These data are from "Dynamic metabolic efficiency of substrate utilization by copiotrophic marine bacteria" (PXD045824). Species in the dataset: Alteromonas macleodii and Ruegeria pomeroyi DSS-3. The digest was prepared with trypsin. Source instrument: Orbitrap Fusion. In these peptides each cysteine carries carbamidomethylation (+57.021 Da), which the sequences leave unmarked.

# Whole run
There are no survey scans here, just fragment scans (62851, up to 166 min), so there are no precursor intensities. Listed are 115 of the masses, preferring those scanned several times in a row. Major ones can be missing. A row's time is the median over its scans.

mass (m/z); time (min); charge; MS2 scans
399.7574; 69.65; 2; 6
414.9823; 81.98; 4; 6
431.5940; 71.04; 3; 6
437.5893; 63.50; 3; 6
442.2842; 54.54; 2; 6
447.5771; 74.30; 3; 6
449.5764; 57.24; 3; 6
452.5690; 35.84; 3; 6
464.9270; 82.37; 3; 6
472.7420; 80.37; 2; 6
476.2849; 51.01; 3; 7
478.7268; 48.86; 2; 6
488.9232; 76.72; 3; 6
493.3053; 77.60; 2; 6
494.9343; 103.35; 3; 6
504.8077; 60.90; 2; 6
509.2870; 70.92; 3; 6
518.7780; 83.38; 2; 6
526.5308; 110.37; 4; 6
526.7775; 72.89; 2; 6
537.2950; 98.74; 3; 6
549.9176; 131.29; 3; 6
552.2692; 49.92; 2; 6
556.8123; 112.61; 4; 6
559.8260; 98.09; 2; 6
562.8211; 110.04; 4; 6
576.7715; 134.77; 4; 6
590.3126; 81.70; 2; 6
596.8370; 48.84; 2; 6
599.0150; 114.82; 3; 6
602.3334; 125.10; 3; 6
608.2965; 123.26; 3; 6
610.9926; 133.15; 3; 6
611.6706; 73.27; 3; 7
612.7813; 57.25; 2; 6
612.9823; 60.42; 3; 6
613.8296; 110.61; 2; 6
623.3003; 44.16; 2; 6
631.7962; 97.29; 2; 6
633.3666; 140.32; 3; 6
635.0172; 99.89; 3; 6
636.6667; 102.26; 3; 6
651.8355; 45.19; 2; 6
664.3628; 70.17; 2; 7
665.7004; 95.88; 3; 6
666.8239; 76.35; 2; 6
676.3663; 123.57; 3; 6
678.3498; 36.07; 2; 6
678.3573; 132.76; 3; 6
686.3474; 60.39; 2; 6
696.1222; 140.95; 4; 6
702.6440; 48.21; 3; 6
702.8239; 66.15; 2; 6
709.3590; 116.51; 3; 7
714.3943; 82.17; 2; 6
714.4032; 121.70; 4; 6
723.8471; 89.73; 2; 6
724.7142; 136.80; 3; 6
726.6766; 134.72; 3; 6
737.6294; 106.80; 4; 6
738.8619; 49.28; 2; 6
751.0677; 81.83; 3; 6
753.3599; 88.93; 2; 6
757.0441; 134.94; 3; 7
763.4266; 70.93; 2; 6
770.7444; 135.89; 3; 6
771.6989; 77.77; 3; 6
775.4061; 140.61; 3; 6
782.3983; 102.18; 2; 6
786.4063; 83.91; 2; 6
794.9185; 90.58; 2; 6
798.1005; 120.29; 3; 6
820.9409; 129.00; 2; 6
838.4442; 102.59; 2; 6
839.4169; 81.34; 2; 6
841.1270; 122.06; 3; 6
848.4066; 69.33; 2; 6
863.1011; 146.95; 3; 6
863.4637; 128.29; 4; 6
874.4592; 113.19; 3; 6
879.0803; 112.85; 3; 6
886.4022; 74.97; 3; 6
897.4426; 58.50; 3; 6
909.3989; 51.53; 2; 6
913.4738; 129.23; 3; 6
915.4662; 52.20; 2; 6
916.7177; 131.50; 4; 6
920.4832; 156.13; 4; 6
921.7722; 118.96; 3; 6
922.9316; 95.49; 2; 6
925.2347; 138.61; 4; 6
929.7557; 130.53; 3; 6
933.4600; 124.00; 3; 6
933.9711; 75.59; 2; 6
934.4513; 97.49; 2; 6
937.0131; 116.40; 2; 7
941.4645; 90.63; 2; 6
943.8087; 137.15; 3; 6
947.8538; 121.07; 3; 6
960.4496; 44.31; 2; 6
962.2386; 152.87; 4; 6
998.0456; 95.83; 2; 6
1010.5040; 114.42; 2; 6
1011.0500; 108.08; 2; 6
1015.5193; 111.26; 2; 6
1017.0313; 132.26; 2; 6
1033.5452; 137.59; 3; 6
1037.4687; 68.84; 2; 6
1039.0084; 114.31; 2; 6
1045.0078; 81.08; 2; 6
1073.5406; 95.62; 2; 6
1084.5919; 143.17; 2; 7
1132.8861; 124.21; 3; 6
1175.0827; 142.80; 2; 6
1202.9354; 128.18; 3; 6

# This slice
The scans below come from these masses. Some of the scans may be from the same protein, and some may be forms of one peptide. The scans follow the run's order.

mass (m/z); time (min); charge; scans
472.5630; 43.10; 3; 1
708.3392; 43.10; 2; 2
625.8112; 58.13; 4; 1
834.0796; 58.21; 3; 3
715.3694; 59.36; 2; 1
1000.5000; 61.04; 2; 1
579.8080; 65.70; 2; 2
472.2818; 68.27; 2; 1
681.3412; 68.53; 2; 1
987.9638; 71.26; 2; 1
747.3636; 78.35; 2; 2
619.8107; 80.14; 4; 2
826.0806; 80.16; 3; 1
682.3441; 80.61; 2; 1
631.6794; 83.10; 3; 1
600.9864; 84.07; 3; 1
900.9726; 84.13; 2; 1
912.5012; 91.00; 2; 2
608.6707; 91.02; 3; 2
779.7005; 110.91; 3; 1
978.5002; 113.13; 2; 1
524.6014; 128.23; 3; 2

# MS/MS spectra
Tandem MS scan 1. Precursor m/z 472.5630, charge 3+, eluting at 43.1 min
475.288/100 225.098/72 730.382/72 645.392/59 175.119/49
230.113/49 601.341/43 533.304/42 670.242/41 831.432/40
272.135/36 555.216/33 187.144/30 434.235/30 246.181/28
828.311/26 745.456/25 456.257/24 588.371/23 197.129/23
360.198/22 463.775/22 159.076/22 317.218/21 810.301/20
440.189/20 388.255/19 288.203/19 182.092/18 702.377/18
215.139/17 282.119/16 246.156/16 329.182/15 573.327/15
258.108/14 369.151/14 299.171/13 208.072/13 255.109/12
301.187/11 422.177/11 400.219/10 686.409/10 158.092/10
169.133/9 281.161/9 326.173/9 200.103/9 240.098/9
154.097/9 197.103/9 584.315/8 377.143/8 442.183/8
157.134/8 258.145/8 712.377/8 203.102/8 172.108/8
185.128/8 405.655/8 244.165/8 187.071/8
First choice: SHGSADDTGISAAVK 99%
Protein: Phosphate acyltransferase (plsX, Q5LQJ6)
Assigned peaks: 197.103 is a2, 225.098 is b2, 230.113 is internal SAA, 246.181 is y2, 258.145 is internal GIS, 282.119 is b3, 317.218 is y3, 329.182 is internal GISA, 369.151 is b4, 377.143 is b8-H2O²⁺, 388.255 is y4, 405.655 is b9-H2O²⁺, 422.177 is b5-H2O, 440.189 is b5, 475.288 is y5, 555.216 is b6, 588.371 is y6, 645.392 is y7, 670.242 is b7, 810.301 is b9-H2O, 828.311 is b9
Probable co-eluting peptide: LTEQLNAR (2+, m/z 472.76): 175.119 is y1, 215.139 is b2, 246.156 is y2, 360.198 is y3, 601.341 is y5, 730.382 is y6, 831.432 is y7

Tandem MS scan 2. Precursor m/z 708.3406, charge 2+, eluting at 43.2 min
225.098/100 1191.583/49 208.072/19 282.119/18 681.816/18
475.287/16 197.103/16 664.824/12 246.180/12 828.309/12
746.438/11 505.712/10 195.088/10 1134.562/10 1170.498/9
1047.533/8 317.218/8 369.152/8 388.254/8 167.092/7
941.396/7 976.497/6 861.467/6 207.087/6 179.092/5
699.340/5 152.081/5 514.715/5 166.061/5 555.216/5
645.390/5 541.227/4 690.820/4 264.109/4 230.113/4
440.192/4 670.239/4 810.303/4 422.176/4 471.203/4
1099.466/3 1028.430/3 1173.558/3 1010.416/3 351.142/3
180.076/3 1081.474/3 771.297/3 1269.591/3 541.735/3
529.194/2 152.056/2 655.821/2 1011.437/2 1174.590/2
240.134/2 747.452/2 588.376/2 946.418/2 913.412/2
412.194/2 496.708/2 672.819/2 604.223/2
Same neutral mass as scan 1, in a different charge state and at about the same time. The peaks in common include that scan's b7, b9, y2, y3, y4, y5, y6 and y7.
First choice: SHGSADDTGISAAVK 99%
Protein: Phosphate acyltransferase (plsX, Q5LQJ6)
Assigned peaks: 167.092 is internal HG-CO, 195.088 is internal HG, 197.103 is a2, 207.087 is b2-H2O, 225.098 is b2, 230.113 is internal SAA, 246.180 is y2, 264.109 is b3-H2O, 282.119 is b3, 317.218 is y3, 351.142 is b4-H2O, 369.152 is b4, 388.254 is y4, 412.194 is a5, 422.176 is b5-H2O, 440.192 is b5, 471.203 is b10²⁺, 475.287 is y5, 505.712 is b11-H2O²⁺, 514.715 is b11²⁺, 541.227 is b12-H2O²⁺, 555.216 is b6, 588.376 is y6, 645.390 is y7, 655.821 is y14-H2O²⁺, 664.824 is y14²⁺, 670.239 is b7, 699.340 is p-H2O²⁺, 746.438 is y8, 771.297 is b8, 810.303 is b9-H2O, 828.309 is b9, 861.467 is y9, 941.396 is b10, 976.497 is y10, 1010.416 is b11-H2O, 1028.430 is b11, 1047.533 is y11, 1099.466 is b12, 1134.562 is y12, 1170.498 is b13, 1173.558 is y13-H2O, 1191.583 is y13

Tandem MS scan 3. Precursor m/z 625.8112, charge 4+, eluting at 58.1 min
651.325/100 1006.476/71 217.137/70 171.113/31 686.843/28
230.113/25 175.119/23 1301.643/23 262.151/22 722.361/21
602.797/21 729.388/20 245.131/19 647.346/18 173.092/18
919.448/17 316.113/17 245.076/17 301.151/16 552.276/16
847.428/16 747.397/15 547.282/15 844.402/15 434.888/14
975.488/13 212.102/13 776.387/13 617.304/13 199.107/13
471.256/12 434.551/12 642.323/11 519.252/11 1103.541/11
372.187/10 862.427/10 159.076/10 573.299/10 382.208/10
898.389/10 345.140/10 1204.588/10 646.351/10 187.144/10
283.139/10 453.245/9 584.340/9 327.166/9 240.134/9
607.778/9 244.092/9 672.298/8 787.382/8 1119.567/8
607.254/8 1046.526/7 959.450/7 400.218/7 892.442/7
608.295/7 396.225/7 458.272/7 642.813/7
First choice: VASAAALTQDEAAPTGAQAEKQESR 99%
Protein: Phosphate acyltransferase (plsX, Q5LQJ6)
Assigned peaks: 159.076 is internal AS, 171.113 is b2, 175.119 is y1, 199.107 is internal PT, 212.102 is internal TQ-H2O, 230.113 is internal TQ, 240.134 is b3-H2O, 244.092 is internal QD, 245.076 is internal DE, 262.151 is y2, 301.151 is internal ASAA, 316.113 is internal DEA, 327.166 is internal APTG, 345.140 is internal TQD, 382.208 is b5-H2O, 400.218 is b5, 434.551 is y12³⁺, 434.888 is y12³⁺ isotope, 453.245 is b6-H2O, 471.256 is b6, 519.252 is y4, 552.276 is y10²⁺, 584.340 is b7, 602.797 is y11²⁺, 642.323 is y12-H2O²⁺, 642.813 is y12-NH3²⁺, 647.346 is y5, 651.325 is y12²⁺, 686.843 is y13²⁺, 722.361 is y14²⁺, 776.387 is y6, 844.402 is y16²⁺, 847.428 is y7, 975.488 is y8, 1046.526 is y9, 1103.541 is y10, 1204.588 is y11, 1301.643 is y12
Probable co-eluting peptide: MLSGDTVTEAAR (2+, m/z 625.81): 245.131 is b2, 547.282 is y5, 646.351 is y6, 747.397 is y7, 862.427 is y8, 919.448 is y9, 1006.476 is y10, 1119.567 is y11

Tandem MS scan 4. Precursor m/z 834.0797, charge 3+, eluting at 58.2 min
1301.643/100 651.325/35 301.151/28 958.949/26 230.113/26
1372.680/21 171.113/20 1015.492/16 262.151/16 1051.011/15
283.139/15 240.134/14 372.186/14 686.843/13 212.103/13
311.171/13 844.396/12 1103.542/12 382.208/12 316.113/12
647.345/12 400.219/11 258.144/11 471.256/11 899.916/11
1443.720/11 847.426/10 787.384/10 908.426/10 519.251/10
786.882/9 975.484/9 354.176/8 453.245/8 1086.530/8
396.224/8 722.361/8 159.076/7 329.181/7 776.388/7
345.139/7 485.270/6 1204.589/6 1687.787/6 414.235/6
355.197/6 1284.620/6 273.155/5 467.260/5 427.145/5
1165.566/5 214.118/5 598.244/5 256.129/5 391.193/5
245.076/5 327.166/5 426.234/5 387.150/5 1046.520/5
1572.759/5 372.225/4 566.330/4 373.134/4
The same neutral mass as scan 3, at another charge and at about the same time. The peaks in common include that scan's y9, y10, y11, y12, y12²⁺, y13²⁺, y14²⁺ and y16²⁺.
First choice: VASAAALTQDEAAPTGAQAEKQESR 99%
Protein: Phosphate acyltransferase (plsX, Q5LQJ6)
Assigned peaks: 159.076 is internal AS, 171.113 is b2, 212.103 is internal TQ-H2O, 214.118 is internal AAA, 230.113 is internal TQ, 240.134 is b3-H2O, 245.076 is internal DE, 256.129 is internal PTG, 258.144 is b3, 262.151 is y2, 301.151 is internal ASAA, 311.171 is b4-H2O, 316.113 is internal DEA, 327.166 is internal APTG, 329.181 is b4, 345.139 is internal TQD, 372.225 is a5, 373.134 is internal QDE, 382.208 is b5-H2O, 387.150 is internal DEAA, 391.193 is y3, 400.219 is b5, 414.235 is internal ALTQ, 453.245 is b6-H2O, 471.256 is b6, 519.251 is y4, 566.330 is b7-H2O, 647.345 is y5, 651.325 is y12²⁺, 686.843 is y13²⁺, 722.361 is y14²⁺, 776.388 is y6, 786.882 is y15²⁺, 787.384 is y15²⁺ isotope, 844.396 is y16²⁺, 847.426 is y7, 899.916 is y17-NH3²⁺, 908.426 is y17²⁺, 958.949 is y18²⁺, 975.484 is y8, 1015.492 is y19²⁺, 1046.520 is y9, 1051.011 is y20²⁺, 1086.530 is y21²⁺, 1103.542 is y10, 1165.566 is y23²⁺, 1204.589 is y11, 1284.620 is y12-NH3, 1301.643 is y12, 1372.680 is y13, 1443.720 is y14, 1572.759 is y15, 1687.787 is y16

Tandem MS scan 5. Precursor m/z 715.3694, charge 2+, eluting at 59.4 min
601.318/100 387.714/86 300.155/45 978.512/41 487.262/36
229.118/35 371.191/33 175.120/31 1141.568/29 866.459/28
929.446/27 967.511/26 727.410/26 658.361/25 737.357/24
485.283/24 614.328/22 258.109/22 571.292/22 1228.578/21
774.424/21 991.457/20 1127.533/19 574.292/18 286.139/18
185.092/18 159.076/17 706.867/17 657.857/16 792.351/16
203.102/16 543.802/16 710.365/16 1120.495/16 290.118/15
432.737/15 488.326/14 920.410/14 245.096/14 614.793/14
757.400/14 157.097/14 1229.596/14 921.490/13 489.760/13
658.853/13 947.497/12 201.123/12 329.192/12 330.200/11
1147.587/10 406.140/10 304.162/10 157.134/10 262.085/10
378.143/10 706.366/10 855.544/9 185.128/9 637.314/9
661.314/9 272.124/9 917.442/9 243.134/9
First choice: IDAAIGDGSALRRD 90%
Protein: Outer membrane protein, OmpH family (SPO1671, Q5LSU5)
Assigned peaks: 201.123 is a2, 229.118 is b2, 258.109 is internal DAA, 286.139 is internal IGD, 300.155 is b3, 371.191 is b4, 387.714 is y7²⁺, 601.318 is y12²⁺, 706.366 is p-H2O²⁺, 706.867 is p-NH3²⁺, 757.400 is y7-NH3, 774.424 is y7, 929.446 is y9-NH3
Probable co-eluting peptide: SAMYGGHIEGVGPR (2+, m/z 715.84): 159.076 is b2, 175.120 is y1, 290.118 is b3, 329.192 is y3, 485.283 is y5, 614.328 is y6, 727.410 is y7, 921.490 is y9, 978.512 is y10, 1141.568 is y11

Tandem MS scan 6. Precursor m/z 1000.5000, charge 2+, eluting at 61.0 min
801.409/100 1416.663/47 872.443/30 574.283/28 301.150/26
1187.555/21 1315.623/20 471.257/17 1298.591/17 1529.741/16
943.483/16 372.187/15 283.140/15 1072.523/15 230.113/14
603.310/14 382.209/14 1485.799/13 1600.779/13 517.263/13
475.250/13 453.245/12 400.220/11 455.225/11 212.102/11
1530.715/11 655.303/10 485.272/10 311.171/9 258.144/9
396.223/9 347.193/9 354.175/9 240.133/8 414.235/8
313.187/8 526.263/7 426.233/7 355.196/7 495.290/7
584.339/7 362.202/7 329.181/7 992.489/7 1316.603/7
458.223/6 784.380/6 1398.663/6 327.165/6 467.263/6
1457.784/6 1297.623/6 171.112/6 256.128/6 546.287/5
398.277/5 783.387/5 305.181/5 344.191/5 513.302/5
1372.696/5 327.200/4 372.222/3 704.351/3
Compared with scan 3, this peptide measures about 500.23 Da lighter. The peaks in common include that scan's b2, b5, b6 and b7. Shifted by that mass: that scan's y7 to 347.193 (y3 here), y8 to 475.250 (y4 here), y9 to 546.287 (y5 here), y10 to 603.310 (y6 here), y11 to 704.351 (y7 here).
First choice: VASAAALTQDEAAPTGAQAEK 99%
Protein: Phosphate acyltransferase (plsX, Q5LQJ6)
Assigned peaks: 171.112 is b2, 212.102 is internal TQ-H2O, 230.113 is internal TQ, 240.133 is b3-H2O, 256.128 is internal PTG, 258.144 is b3, 301.150 is internal ASAA, 311.171 is b4-H2O, 327.165 is internal APTG, 327.200 is internal AAAL, 329.181 is b4, 347.193 is y3, 372.222 is a5, 382.209 is b5-H2O, 400.220 is b5, 414.235 is internal ALTQ, 453.245 is b6-H2O, 455.225 is internal PTGAQ, 458.223 is y4-NH3, 471.257 is b6, 475.250 is y4, 526.263 is internal PTGAQA, 546.287 is y5, 584.339 is b7, 603.310 is y6, 704.351 is y7, 784.380 is y8-NH3, 801.409 is y8, 872.443 is y9, 943.483 is y10, 1072.523 is y11, 1187.555 is y12, 1298.591 is y13-NH3, 1315.623 is y13, 1416.663 is y14, 1529.741 is y15, 1600.779 is y16

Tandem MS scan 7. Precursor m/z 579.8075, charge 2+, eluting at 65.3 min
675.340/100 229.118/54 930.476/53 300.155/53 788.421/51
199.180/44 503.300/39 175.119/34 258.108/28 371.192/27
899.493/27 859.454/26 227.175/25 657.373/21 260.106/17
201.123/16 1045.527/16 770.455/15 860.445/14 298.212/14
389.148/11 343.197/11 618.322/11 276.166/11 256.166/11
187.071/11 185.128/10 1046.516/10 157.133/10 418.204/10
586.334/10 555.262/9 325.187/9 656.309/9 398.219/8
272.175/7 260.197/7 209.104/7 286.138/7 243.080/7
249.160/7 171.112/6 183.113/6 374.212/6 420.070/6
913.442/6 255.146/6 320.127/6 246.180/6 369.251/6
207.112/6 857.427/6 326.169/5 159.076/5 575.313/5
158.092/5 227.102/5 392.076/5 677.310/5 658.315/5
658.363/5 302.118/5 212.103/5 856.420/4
Compared with scan 5, the neutral mass is about 271.12 Da lighter. Shared peaks include scan 5's b2, b3 and b4.
First choice: IDAAIGDGSALR 99%
Protein: Outer membrane protein, OmpH family (SPO1671, Q5LSU5)
Assigned peaks: 157.133 is internal AI-CO, 158.092 is y1-NH3, 159.076 is internal SA, 171.112 is internal IG, 175.119 is y1, 185.128 is internal AI, 187.071 is internal DA, 201.123 is a2, 229.118 is b2, 256.166 is internal AAI, 258.108 is internal DAA, 286.138 is internal IGD, 300.155 is b3, 343.197 is a4, 371.192 is b4, 618.322 is y6, 658.315 is y7-NH3, 675.340 is y7, 788.421 is y8, 859.454 is y9, 1045.527 is y11

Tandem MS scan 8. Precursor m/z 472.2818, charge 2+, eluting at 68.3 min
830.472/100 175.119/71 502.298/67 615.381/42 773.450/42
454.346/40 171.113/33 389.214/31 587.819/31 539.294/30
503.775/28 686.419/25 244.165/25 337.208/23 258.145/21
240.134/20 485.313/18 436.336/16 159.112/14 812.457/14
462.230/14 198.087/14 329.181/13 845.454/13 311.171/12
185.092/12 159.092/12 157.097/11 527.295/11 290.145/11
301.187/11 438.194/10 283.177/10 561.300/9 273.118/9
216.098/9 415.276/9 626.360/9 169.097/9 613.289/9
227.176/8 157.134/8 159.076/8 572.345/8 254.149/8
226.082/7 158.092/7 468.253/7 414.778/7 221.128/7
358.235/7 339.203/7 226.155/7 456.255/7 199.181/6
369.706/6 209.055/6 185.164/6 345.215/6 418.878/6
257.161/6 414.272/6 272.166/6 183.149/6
First choice: IGSALLVDR 99%
Protein: Glutamate 5-kinase (proB, Q5LRY5)
Assigned peaks: 158.092 is y1-NH3, 159.076 is internal SA, 171.113 is b2, 175.119 is y1, 198.087 is internal GSA-H2O, 199.181 is internal LL-CO, 216.098 is internal GSA, 227.176 is internal LL, 240.134 is b3-H2O, 258.145 is b3, 273.118 is y2-NH3, 290.145 is y2, 301.187 is a4, 311.171 is b4-H2O, 329.181 is b4, 389.214 is y3, 502.298 is y4, 615.381 is y5, 686.419 is y6, 773.450 is y7, 812.457 is y8-H2O, 830.472 is y8

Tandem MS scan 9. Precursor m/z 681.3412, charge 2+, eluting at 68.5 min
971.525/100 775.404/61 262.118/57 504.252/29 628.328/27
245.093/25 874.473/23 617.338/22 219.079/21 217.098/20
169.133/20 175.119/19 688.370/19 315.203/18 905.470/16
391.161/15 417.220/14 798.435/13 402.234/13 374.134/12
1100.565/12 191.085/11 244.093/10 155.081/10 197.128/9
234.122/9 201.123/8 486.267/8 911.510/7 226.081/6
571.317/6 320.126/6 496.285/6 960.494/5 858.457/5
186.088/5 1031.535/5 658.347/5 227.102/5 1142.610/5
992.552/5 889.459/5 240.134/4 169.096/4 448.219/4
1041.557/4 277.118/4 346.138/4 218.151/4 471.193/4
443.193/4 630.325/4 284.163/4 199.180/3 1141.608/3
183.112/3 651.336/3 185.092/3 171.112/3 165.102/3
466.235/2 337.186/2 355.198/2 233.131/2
First choice: FNEPVSALSGGQR 99%
Protein: Xylose ABC transporter, ATP-binding protein (xylG, Q5LV39)
Assigned peaks: 169.133 is internal PV-CO, 175.119 is y1, 183.112 is internal LS-H2O, 186.088 is internal GQ, 197.128 is internal PV, 201.123 is internal LS, 226.081 is internal NE-H2O, 227.102 is internal EP, 234.122 is a2, 244.093 is internal NE, 245.093 is b2-NH3, 262.118 is b2, 355.198 is internal PVSA, 374.134 is b3-NH3, 391.161 is b3, 417.220 is y4, 486.267 is y10²⁺, 504.252 is y5, 617.338 is y6, 688.370 is y7, 775.404 is y8, 874.473 is y9, 971.525 is y10, 1100.565 is y11

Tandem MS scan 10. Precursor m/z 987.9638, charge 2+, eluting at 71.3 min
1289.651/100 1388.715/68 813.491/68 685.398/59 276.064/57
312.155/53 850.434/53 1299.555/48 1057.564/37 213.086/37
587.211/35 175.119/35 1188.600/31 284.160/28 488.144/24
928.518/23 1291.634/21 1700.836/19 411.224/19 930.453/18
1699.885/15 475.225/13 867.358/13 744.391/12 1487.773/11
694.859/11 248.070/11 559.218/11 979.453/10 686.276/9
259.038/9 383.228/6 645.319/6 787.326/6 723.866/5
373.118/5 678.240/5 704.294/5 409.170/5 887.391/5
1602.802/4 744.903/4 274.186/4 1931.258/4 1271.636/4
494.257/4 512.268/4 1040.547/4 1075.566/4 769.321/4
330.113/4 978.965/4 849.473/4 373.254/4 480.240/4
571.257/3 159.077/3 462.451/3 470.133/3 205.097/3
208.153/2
First choice: DCPDVVTMEDKPSQVVR 99%
Protein: Phosphate acyltransferase (plsX, Q5LQJ6)
Assigned peaks: 175.119 is y1, 213.086 is internal PD, 248.070 is a2, 274.186 is y2, 276.064 is b2, 312.155 is internal PDV, 373.118 is b3, 373.254 is y3, 411.224 is internal PDVV, 470.133 is b4-H2O, 488.144 is b4, 512.268 is internal PDVVT, 559.218 is a5, 587.211 is b5, 645.319 is y11²⁺, 685.398 is y6, 686.276 is b6, 694.859 is y12²⁺, 744.391 is y13²⁺, 769.321 is b7-H2O, 787.326 is b7, 813.491 is y7, 850.434 is y15²⁺, 928.518 is y8, 930.453 is y16²⁺, 978.965 is p-H2O²⁺, 979.453 is p-NH3²⁺, 1040.547 is y9-NH3, 1057.564 is y9, 1188.600 is y10, 1271.636 is y11-H2O, 1289.651 is y11, 1388.715 is y12, 1487.773 is y13, 1602.802 is y14

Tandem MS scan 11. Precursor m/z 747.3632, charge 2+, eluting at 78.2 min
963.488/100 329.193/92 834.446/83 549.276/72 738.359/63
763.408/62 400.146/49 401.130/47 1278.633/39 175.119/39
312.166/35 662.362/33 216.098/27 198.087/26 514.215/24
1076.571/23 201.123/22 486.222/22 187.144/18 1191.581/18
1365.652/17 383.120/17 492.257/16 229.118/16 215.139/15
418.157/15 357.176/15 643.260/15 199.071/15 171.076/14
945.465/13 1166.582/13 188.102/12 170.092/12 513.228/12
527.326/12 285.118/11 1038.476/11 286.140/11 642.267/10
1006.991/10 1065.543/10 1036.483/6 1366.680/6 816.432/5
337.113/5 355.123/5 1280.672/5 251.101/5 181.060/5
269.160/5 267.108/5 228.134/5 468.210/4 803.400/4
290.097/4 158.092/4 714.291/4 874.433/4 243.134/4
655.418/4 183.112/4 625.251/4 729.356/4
First choice: QSSDIEATLGYPGR 99%
Protein: Glutamate 5-kinase (proB, Q5LRY5)
Assigned peaks: 158.092 is y1-NH3, 175.119 is y1, 187.144 is internal TL-CO, 188.102 is a2, 198.087 is b2-H2O, 199.071 is b2-NH3, 201.123 is internal DI-CO, 215.139 is internal TL, 216.098 is b2, 229.118 is internal DI, 243.134 is internal IE, 285.118 is b3-H2O, 290.097 is internal SSD, 312.166 is y3-NH3, 329.193 is y3, 400.146 is b4-H2O, 401.130 is b4-NH3, 418.157 is b4, 492.257 is y4, 513.228 is b5-H2O, 514.215 is b5-NH3, 549.276 is y5, 642.267 is b6-H2O, 643.260 is b6-NH3, 662.362 is y6, 714.291 is b7-NH3, 738.359 is p-H2O²⁺, 763.408 is y7, 816.432 is y8-H2O, 834.446 is y8, 963.488 is y9, 1076.571 is y10, 1278.633 is y12, 1365.652 is y13

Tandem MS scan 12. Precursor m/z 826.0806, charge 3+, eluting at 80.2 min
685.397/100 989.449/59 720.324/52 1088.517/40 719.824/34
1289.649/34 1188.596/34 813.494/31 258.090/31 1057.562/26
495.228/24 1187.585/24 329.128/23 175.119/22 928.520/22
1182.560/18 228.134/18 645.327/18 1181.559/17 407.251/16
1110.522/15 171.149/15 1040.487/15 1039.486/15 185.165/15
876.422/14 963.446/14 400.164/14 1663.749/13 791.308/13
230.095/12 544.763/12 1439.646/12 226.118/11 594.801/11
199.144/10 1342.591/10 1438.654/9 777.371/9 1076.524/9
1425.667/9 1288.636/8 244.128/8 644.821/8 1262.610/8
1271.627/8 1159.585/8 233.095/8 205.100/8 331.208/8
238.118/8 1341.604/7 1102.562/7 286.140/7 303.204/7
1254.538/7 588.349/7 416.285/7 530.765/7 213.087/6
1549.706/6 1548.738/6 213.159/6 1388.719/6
Relative to scan 10, this peptide measures about 501.31 Da heavier. The peaks in common include that scan's y6, y7, y8, y9, y10, y11, y11²⁺ and y12. Moved by the same mass: that scan's b2 to 777.371 (b6 here), b4 to 989.449 (b8 here), b5 to 1088.517 (b9 here), b6 to 1187.585 (b10 here), b7 to 1288.636 (b11 here).
First choice: VVFRDCPDVVTMEDKPSQVVR 99%
Protein: Phosphate acyltransferase (plsX, Q5LQJ6)
Assigned peaks: 171.149 is a2, 175.119 is y1, 199.144 is b2, 205.100 is internal TM-CO, 213.087 is internal PD, 228.134 is internal QV, 230.095 is internal CP-CO, 233.095 is internal TM, 244.128 is internal DK, 258.090 is internal CP, 407.251 is y7²⁺, 495.228 is b8²⁺, 544.763 is b9²⁺, 588.349 is y5, 594.801 is y10²⁺, 644.821 is b11²⁺, 645.327 is y11²⁺, 685.397 is y6, 777.371 is b6, 813.494 is y7, 928.520 is y8, 989.449 is b8, 1057.562 is y9, 1088.517 is b9, 1159.585 is a10, 1187.585 is b10, 1188.596 is y10, 1288.636 is b11, 1289.649 is y11, 1388.719 is y12, 1663.749 is b14

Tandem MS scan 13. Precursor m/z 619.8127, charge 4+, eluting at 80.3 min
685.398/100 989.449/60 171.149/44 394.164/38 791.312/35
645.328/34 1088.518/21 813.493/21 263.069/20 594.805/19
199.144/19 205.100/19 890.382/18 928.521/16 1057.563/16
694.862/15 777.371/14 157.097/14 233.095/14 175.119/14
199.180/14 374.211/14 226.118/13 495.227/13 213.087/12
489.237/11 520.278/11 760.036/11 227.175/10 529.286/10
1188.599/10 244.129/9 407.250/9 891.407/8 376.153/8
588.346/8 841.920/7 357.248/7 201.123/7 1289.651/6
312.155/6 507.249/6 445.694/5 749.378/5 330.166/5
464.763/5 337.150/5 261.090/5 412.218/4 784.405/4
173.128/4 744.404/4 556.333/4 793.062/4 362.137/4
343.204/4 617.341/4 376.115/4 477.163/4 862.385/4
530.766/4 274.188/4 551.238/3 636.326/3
Same neutral mass as scan 12, in a different charge state and at about the same time. The peaks in common include that scan's y7, y7²⁺, y8, y9, y10, y10²⁺, y11 and y11²⁺.
First choice: VVFRDCPDVVTMEDKPSQVVR 99%
Protein: Phosphate acyltransferase (plsX, Q5LQJ6)
Assigned peaks: 171.149 is a2, 173.128 is internal VT-CO, 175.119 is y1, 199.144 is b2, 201.123 is internal VT, 205.100 is internal TM-CO, 213.087 is internal PD, 233.095 is internal TM, 244.129 is internal DK, 261.090 is internal ME, 274.188 is y2, 312.155 is internal PDV, 343.204 is y6²⁺, 362.137 is internal TME, 376.115 is internal MED, 407.250 is y7²⁺, 412.218 is internal PSQV, 464.763 is y8²⁺, 477.163 is internal TMED, 495.227 is b8²⁺, 520.278 is y9-H2O²⁺, 529.286 is y9²⁺, 588.346 is y5, 594.805 is y10²⁺, 617.341 is b5, 636.326 is y11-H2O²⁺, 645.328 is y11²⁺, 685.398 is y6, 694.862 is y12²⁺, 744.404 is y13²⁺, 749.378 is a6, 760.036 is y19³⁺, 777.371 is b6, 793.062 is y20³⁺, 813.493 is y7, 841.920 is y15-NH3²⁺, 928.521 is y8, 989.449 is b8, 1057.563 is y9, 1088.518 is b9, 1188.599 is y10, 1289.651 is y11

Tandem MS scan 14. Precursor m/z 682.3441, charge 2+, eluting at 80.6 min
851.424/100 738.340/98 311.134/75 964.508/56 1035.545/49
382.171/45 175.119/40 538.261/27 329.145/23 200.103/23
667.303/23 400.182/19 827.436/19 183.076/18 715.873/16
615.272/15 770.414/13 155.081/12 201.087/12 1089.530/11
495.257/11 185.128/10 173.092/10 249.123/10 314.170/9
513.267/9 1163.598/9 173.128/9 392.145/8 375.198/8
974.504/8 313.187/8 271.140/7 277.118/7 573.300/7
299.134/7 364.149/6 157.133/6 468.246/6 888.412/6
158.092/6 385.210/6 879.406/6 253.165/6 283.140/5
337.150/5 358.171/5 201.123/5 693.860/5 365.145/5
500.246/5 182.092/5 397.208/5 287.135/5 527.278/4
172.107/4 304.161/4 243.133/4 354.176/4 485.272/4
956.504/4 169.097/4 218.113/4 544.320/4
First choice: EAQALIAEYAER 99%
Protein: Phosphate acyltransferase (plsX, Q5LQJ6)
Assigned peaks: 157.133 is internal AL-CO, 158.092 is y1-NH3, 172.107 is internal AQ-CO, 173.092 is a2, 175.119 is y1, 183.076 is b2-H2O, 185.128 is internal AL, 200.103 is internal AQ, 201.087 is b2, 271.140 is internal AQA, 287.135 is y2-NH3, 304.161 is y2, 311.134 is b3-H2O, 313.187 is internal QAL, 314.170 is internal IAE, 329.145 is b3, 358.171 is y3-NH3, 364.149 is internal AEY, 375.198 is y3, 382.171 is b4-H2O, 400.182 is b4, 485.272 is a5, 495.257 is b5-H2O, 513.267 is b5, 538.261 is y4, 573.300 is y10-H2O²⁺, 667.303 is y5, 738.340 is y6, 851.424 is y7, 964.508 is y8, 1035.545 is y9, 1163.598 is y10

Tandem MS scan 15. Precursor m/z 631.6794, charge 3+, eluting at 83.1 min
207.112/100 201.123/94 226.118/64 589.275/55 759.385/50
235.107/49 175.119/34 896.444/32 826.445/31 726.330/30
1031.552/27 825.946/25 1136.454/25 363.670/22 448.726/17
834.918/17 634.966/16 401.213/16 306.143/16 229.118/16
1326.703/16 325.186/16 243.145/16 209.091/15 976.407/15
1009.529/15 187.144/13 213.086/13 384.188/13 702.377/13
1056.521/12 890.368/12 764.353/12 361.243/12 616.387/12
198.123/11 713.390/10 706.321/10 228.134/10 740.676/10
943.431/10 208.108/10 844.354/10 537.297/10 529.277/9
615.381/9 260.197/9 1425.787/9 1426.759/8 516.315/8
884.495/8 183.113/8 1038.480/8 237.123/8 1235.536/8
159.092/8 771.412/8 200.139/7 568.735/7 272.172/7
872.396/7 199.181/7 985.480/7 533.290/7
First choice: KNPQVGFILHGPEDTLK 99%
Protein: Phosphate acyltransferase (plsX, Q5LQJ6)
Assigned peaks: 226.118 is b2-NH3, 243.145 is b2, 260.197 is y2, 325.186 is internal PQV, 361.243 is y3, 448.726 is y8²⁺, 529.277 is internal PQVGF, 713.390 is y13²⁺, 759.385 is y7, 771.412 is b7, 825.946 is y15²⁺, 826.445 is y15²⁺ isotope, 884.495 is b8, 896.444 is y8, 1009.529 is y9, 1326.703 is y12, 1425.787 is y13
Probable co-eluting peptide: AYAAMDSRPDVLVCSYHGMPER (4+, m/z 632.04): 175.119 is y1, 235.107 is b2, 306.143 is b3, 401.213 is y3, 589.275 is y5, 726.330 is y6, 1136.454 is y9

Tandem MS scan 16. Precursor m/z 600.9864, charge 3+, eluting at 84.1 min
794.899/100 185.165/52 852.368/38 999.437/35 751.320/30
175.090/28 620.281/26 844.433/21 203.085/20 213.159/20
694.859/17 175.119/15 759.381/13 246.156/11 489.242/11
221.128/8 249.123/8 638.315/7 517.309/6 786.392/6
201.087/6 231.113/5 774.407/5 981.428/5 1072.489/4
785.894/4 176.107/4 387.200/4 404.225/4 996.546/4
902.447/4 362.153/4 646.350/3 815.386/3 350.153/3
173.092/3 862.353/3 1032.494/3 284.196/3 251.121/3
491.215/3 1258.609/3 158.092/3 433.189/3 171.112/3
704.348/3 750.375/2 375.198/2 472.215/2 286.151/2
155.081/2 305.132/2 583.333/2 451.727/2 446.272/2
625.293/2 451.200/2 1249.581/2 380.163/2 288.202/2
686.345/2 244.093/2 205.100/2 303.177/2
First choice: IVAELSREEQELTQR 99%
Protein: Outer membrane protein, OmpH family (SPO1671, Q5LSU5)
Assigned peaks: 158.092 is y1-NH3, 171.112 is internal VA, 173.092 is internal AE-CO, 175.119 is y1, 185.165 is a2, 201.087 is internal AE, 213.159 is b2, 284.196 is b3, 286.151 is y2-NH3, 303.177 is y2, 387.200 is y3-NH3, 404.225 is y3, 517.309 is y4, 638.315 is y10²⁺, 646.350 is y5, 686.345 is y11-NH3²⁺, 694.859 is y11²⁺, 750.375 is y12-H2O²⁺, 759.381 is y12²⁺, 774.407 is y6, 785.894 is y13-H2O²⁺, 786.392 is y13-NH3²⁺, 794.899 is y13²⁺, 844.433 is y14²⁺, 1032.494 is y8, 1258.609 is y10-NH3

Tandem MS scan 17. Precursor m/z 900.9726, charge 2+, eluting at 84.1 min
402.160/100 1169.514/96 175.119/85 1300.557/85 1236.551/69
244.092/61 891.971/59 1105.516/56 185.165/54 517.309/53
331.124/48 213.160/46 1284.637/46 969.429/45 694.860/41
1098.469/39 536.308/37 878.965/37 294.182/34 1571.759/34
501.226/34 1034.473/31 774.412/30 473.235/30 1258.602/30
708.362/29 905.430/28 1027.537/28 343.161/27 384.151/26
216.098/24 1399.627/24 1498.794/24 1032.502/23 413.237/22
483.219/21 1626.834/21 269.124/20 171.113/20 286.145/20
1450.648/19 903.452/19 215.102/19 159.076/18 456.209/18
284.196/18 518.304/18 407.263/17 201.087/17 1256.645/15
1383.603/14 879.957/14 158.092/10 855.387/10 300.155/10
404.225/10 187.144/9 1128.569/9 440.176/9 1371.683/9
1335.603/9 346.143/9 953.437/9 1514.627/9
Same neutral mass as scan 16, at another charge and at about the same time. The peaks in common include scan 16's b2, b3, y1, y3, y4, y6, y8 and y11²⁺.
First choice: IVAELSREEQELTQR 99%
Protein: Outer membrane protein, OmpH family (SPO1671, Q5LSU5)
Assigned peaks: 158.092 is y1-NH3, 175.119 is y1, 185.165 is a2, 213.160 is b2, 284.196 is b3, 300.155 is internal VAE, 404.225 is y3, 413.237 is b4, 517.309 is y4, 694.860 is y11²⁺, 774.412 is y6, 891.971 is p-H2O²⁺, 903.452 is y7, 1027.537 is b9, 1032.502 is y8, 1256.645 is a11, 1258.602 is y10-NH3, 1284.637 is b11, 1371.683 is y11-NH3, 1571.759 is y13-NH3, 1626.834 is b14
Probable co-eluting peptide: ASQDVMAENM[Oxidation]GDELFK (2+, m/z 900.89): 159.076 is b2, 294.182 is y2, 402.160 is b4, 407.263 is y3, 501.226 is b5, 536.308 is y4, 855.387 is y7, 969.429 is y8, 1169.514 is y10, 1300.557 is y11, 1399.627 is y12

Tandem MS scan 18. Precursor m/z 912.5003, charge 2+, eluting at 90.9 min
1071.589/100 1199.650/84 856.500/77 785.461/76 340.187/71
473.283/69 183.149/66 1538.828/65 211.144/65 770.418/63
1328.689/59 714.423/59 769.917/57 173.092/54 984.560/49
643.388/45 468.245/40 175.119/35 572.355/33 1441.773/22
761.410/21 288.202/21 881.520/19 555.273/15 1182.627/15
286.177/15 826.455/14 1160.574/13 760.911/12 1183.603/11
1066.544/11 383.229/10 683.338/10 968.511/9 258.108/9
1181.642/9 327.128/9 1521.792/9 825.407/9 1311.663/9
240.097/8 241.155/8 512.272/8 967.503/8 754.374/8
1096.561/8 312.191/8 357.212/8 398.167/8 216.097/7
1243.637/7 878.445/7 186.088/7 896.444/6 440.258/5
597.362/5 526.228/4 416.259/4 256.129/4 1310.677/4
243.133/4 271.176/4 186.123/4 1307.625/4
First choice: TALPLEQSQAAAAVGQIR 99%
Protein: Glutamate 5-kinase (proB, Q5LRY5)
Assigned peaks: 173.092 is b2, 175.119 is y1, 183.149 is internal LP-CO, 186.088 is internal GQ, 211.144 is internal LP, 216.097 is internal QS, 240.097 is internal EQ-H2O, 243.133 is internal LE, 258.108 is internal EQ, 271.176 is y2-NH3, 286.177 is b3, 288.202 is y2, 340.187 is internal PLE, 383.229 is b4, 416.259 is y3, 468.245 is internal PLEQ, 473.283 is y4, 555.273 is internal PLEQS, 572.355 is y5, 643.388 is y6, 683.338 is internal PLEQSQ, 714.423 is y7, 760.911 is y15-H2O²⁺, 761.410 is y15-NH3²⁺, 769.917 is y15²⁺, 770.418 is y15²⁺ isotope, 785.461 is y8, 826.455 is y16²⁺, 856.500 is y9, 968.511 is b9, 984.560 is y10, 1071.589 is y11, 1181.642 is y12-H2O, 1182.627 is y12-NH3, 1199.650 is y12, 1310.677 is y13-H2O, 1311.663 is y13-NH3, 1328.689 is y13, 1441.773 is y14, 1521.792 is y15-NH3, 1538.828 is y15

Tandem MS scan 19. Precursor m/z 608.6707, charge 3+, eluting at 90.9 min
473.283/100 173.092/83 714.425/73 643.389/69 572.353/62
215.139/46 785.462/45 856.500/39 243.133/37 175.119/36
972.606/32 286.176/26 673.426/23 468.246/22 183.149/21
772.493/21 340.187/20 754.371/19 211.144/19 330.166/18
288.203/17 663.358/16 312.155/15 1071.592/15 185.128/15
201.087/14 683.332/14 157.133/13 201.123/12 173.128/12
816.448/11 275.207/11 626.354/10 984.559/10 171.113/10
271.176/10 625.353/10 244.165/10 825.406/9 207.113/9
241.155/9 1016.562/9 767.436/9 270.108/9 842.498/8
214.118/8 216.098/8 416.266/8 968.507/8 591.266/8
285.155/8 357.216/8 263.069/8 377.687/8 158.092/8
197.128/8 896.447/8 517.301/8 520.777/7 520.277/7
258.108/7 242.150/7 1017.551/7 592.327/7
The same neutral mass as scan 18, in a different charge state and at about the same time. The peaks in common include that scan's y4, y5, y6, y7, y8, y9, y10 and y11.
First choice: TALPLEQSQAAAAVGQIR 99%
Protein: Glutamate 5-kinase (proB, Q5LRY5)
Assigned peaks: 157.133 is internal AL-CO, 158.092 is y1-NH3, 171.113 is internal AV, 173.092 is b2, 175.119 is y1, 183.149 is internal LP-CO, 185.128 is internal AL, 211.144 is internal LP, 214.118 is internal AAA, 215.139 is internal LE-CO, 216.098 is internal QS, 242.150 is internal QI, 243.133 is internal LE, 258.108 is internal EQ, 271.176 is y2-NH3, 285.155 is internal VGQ, 286.176 is b3, 288.203 is y2, 340.187 is internal PLE, 416.266 is y3, 468.246 is internal PLEQ, 473.283 is y4, 572.353 is y5, 625.353 is b6, 643.389 is y6, 683.332 is internal PLEQSQ, 714.425 is y7, 785.462 is y8, 856.500 is y9, 968.507 is b9, 984.559 is y10, 1071.592 is y11

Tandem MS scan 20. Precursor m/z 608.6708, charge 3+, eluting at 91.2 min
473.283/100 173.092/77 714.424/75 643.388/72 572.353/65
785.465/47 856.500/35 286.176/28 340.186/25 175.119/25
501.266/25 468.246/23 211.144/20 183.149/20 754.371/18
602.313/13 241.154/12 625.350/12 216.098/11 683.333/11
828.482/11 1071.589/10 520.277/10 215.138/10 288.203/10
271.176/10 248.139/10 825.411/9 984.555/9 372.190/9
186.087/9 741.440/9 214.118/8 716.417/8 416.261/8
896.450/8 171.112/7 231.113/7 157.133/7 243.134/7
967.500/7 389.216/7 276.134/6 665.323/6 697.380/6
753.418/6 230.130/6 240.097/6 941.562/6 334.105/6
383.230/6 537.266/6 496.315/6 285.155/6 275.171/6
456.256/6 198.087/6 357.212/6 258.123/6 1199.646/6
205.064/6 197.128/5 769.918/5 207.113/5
Same precursor as scan 19 and at about the same time. Recurring here: that scan's y4, y5, y6, y7, y8, y9, y10 and y11.
First choice: TALPLEQSQAAAAVGQIR 99%
Protein: Glutamate 5-kinase (proB, Q5LRY5)
Assigned peaks: 171.112 is internal AV, 173.092 is b2, 175.119 is y1, 183.149 is internal LP-CO, 186.087 is internal GQ, 198.087 is internal QS-H2O, 211.144 is internal LP, 214.118 is internal AAA, 215.138 is internal LE-CO, 216.098 is internal QS, 243.134 is internal LE, 271.176 is y2-NH3, 285.155 is internal VGQ, 286.176 is b3, 288.203 is y2, 340.186 is internal PLE, 383.230 is b4, 416.261 is y3, 456.256 is y4-NH3, 468.246 is internal PLEQ, 473.283 is y4, 496.315 is b5, 572.353 is y5, 625.350 is b6, 643.388 is y6, 683.333 is internal PLEQSQ, 714.424 is y7, 753.418 is b7, 769.918 is y15²⁺, 785.465 is y8, 856.500 is y9, 984.555 is y10, 1071.589 is y11, 1199.646 is y12
Probable co-eluting peptide: QFILLTPEQK (2+, m/z 608.85): 275.171 is y2, 276.134 is b2, 389.216 is b3, 501.266 is y4, 602.313 is y5, 828.482 is y7, 941.562 is y8

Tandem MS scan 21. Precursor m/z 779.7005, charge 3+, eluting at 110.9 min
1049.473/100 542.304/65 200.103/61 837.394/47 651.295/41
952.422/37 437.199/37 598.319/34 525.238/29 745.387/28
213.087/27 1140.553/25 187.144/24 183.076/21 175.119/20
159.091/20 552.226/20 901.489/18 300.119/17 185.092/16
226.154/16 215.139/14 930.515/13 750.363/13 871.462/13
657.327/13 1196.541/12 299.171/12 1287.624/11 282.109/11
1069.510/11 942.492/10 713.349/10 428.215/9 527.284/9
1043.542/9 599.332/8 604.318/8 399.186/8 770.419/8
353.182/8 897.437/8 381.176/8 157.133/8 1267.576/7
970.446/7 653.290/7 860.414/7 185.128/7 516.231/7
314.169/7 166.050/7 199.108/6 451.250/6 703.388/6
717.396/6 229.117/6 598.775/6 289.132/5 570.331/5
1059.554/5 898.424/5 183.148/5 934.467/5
First choice: TLENGANCTWFTATLDPQAAR 90%
Protein: Glutamate 5-kinase (proB, Q5LRY5)
Assigned peaks: 159.091 is imm W, 175.119 is y1, 187.144 is a2, 215.139 is b2, 542.304 is y5, 657.327 is y6, 770.419 is y7, 871.462 is y8, 942.492 is y9, 1043.542 is y10
Probable co-eluting peptide: AQVEDPKSDVAFPDSVVDMMR (3+, m/z 779.37): 200.103 is b2, 299.171 is b3, 428.215 is b4, 437.199 is y3, 552.226 is y4, 651.295 is y5, 750.363 is y6, 837.394 is y7, 952.422 is y8, 970.446 is b9, 1049.473 is y9, 1069.510 is b10, 1140.553 is b11, 1196.541 is y10, 1267.576 is y11, 1287.624 is b12

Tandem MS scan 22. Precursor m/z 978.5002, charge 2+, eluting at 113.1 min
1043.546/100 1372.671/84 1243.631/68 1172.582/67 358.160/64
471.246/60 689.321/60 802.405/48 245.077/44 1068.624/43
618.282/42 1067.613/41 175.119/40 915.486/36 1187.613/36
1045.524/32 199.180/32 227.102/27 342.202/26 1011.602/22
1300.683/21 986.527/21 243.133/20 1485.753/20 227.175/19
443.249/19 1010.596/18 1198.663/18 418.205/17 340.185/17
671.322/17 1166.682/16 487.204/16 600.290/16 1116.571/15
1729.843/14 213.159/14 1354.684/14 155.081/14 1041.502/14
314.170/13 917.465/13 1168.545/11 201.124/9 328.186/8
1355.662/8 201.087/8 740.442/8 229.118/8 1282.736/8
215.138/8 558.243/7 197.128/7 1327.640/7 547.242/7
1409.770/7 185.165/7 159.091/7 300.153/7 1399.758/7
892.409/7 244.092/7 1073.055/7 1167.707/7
First choice: IIDEIEAEGALLAAENER 99%
Protein: Outer membrane protein, OmpH family (SPO1671, Q5LSU5)
Assigned peaks: 175.119 is y1, 199.180 is a2, 201.087 is internal EA, 201.124 is internal ID-CO, 215.138 is internal EI-CO, 227.175 is b2, 229.118 is internal ID, 243.133 is internal EI, 244.092 is internal EN, 245.077 is internal DE, 314.170 is internal IEA, 342.202 is b3, 358.160 is internal IDE, 418.205 is y3, 443.249 is a4, 471.246 is b4, 487.204 is internal DEIE, 547.242 is y4, 618.282 is y5, 689.321 is y6, 802.405 is y7, 915.486 is y8, 986.527 is y9, 1041.502 is b10, 1043.546 is y10, 1172.582 is y11, 1243.631 is y12, 1355.662 is y13-NH3, 1372.671 is y13, 1409.770 is b14, 1485.753 is y14, 1729.843 is y16
Probable co-eluting peptide: LVDESGADVGPGGLGELLVR (2+, m/z 977.02): 213.159 is b2, 328.186 is b3, 1010.596 is y10, 1067.613 is y11, 1166.682 is y12

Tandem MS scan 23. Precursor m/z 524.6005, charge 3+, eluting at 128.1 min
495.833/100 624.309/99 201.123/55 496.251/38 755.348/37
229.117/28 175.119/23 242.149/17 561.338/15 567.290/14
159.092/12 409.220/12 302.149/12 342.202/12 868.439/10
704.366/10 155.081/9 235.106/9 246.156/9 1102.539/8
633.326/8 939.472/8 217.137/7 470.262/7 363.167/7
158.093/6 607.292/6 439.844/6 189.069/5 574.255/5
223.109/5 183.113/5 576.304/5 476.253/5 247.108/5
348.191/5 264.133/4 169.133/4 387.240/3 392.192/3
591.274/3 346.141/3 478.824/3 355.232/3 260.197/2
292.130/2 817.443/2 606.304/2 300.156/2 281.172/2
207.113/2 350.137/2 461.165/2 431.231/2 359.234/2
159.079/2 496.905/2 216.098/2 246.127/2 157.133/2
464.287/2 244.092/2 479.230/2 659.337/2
First choice: DLLQYALMGASYAR 99%
Protein: Phosphate acyltransferase (plsX, Q5LQJ6)
Assigned peaks: 158.093 is y1-NH3, 175.119 is y1, 189.069 is internal MG, 201.123 is a2, 207.113 is internal YA-CO, 216.098 is internal GAS, 229.117 is b2, 235.106 is internal YA, 242.149 is internal LQ, 246.156 is y2, 264.133 is internal QY-CO, 292.130 is internal QY, 342.202 is b3, 348.191 is internal YAL, 355.232 is internal LLQ, 363.167 is internal QYA, 392.192 is y3-NH3, 409.220 is y3, 470.262 is b4, 476.253 is internal LQYA, 479.230 is y4-NH3, 496.251 is y4, 567.290 is y5, 606.304 is y6-H2O, 607.292 is y6-NH3, 624.309 is y6, 633.326 is b5, 704.366 is b6, 755.348 is y7, 817.443 is b7, 868.439 is y8, 939.472 is y9, 1102.539 is y10

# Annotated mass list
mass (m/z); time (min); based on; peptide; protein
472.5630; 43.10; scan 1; SHGSADDTGISAAVK; plsX
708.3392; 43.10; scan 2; SHGSADDTGISAAVK; plsX
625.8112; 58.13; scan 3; VASAAALTQDEAAPTGAQAEKQESR; plsX
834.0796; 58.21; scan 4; VASAAALTQDEAAPTGAQAEKQESR; plsX
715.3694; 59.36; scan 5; IDAAIGDGSALRRD; Outer membrane protein, OmpH family (Q5LSU5)
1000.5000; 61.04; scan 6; VASAAALTQDEAAPTGAQAEK; plsX
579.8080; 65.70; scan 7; IDAAIGDGSALR; Outer membrane protein, OmpH family (Q5LSU5)
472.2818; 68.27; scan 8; IGSALLVDR; proB
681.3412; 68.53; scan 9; FNEPVSALSGGQR; xylG
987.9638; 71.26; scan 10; DCPDVVTMEDKPSQVVR; plsX
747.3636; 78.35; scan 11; QSSDIEATLGYPGR; proB
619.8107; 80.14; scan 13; VVFRDCPDVVTMEDKPSQVVR; plsX
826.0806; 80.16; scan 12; VVFRDCPDVVTMEDKPSQVVR; plsX
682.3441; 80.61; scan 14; EAQALIAEYAER; plsX
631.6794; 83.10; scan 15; KNPQVGFILHGPEDTLK; plsX
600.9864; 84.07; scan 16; IVAELSREEQELTQR; Outer membrane protein, OmpH family (Q5LSU5)
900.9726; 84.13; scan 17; IVAELSREEQELTQR; Outer membrane protein, OmpH family (Q5LSU5)
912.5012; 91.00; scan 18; TALPLEQSQAAAAVGQIR; proB
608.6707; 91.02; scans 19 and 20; TALPLEQSQAAAAVGQIR; proB
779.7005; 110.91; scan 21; TLENGANCTWFTATLDPQAAR; proB
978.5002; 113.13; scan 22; IIDEIEAEGALLAAENER; Outer membrane protein, OmpH family (Q5LSU5)
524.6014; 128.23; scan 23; DLLQYALMGASYAR; plsX

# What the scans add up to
- Scans 1, 2, 3, 4, 6, 10, 12, 13, 14, 15 and 23: 8 peptides of Phosphate acyltransferase (plsX, Q5LQJ6). These scans cover residues 41-57, 70-90, 168-181, 209-220, 315-329 and 347-371 of its 371 residues.
- Scans 5, 7, 16, 17 and 22: 4 peptides of Outer membrane protein, OmpH family (SPO1671, Q5LSU5). These scans cover residues 57-89 and 177-190 of its 190 residues.
- Scans 8, 11, 18, 19, 20 and 21: 4 peptides of Glutamate 5-kinase (proB, Q5LRY5). These scans cover residues 14-22, 69-86, 248-268 and 344-357 of its 368 residues.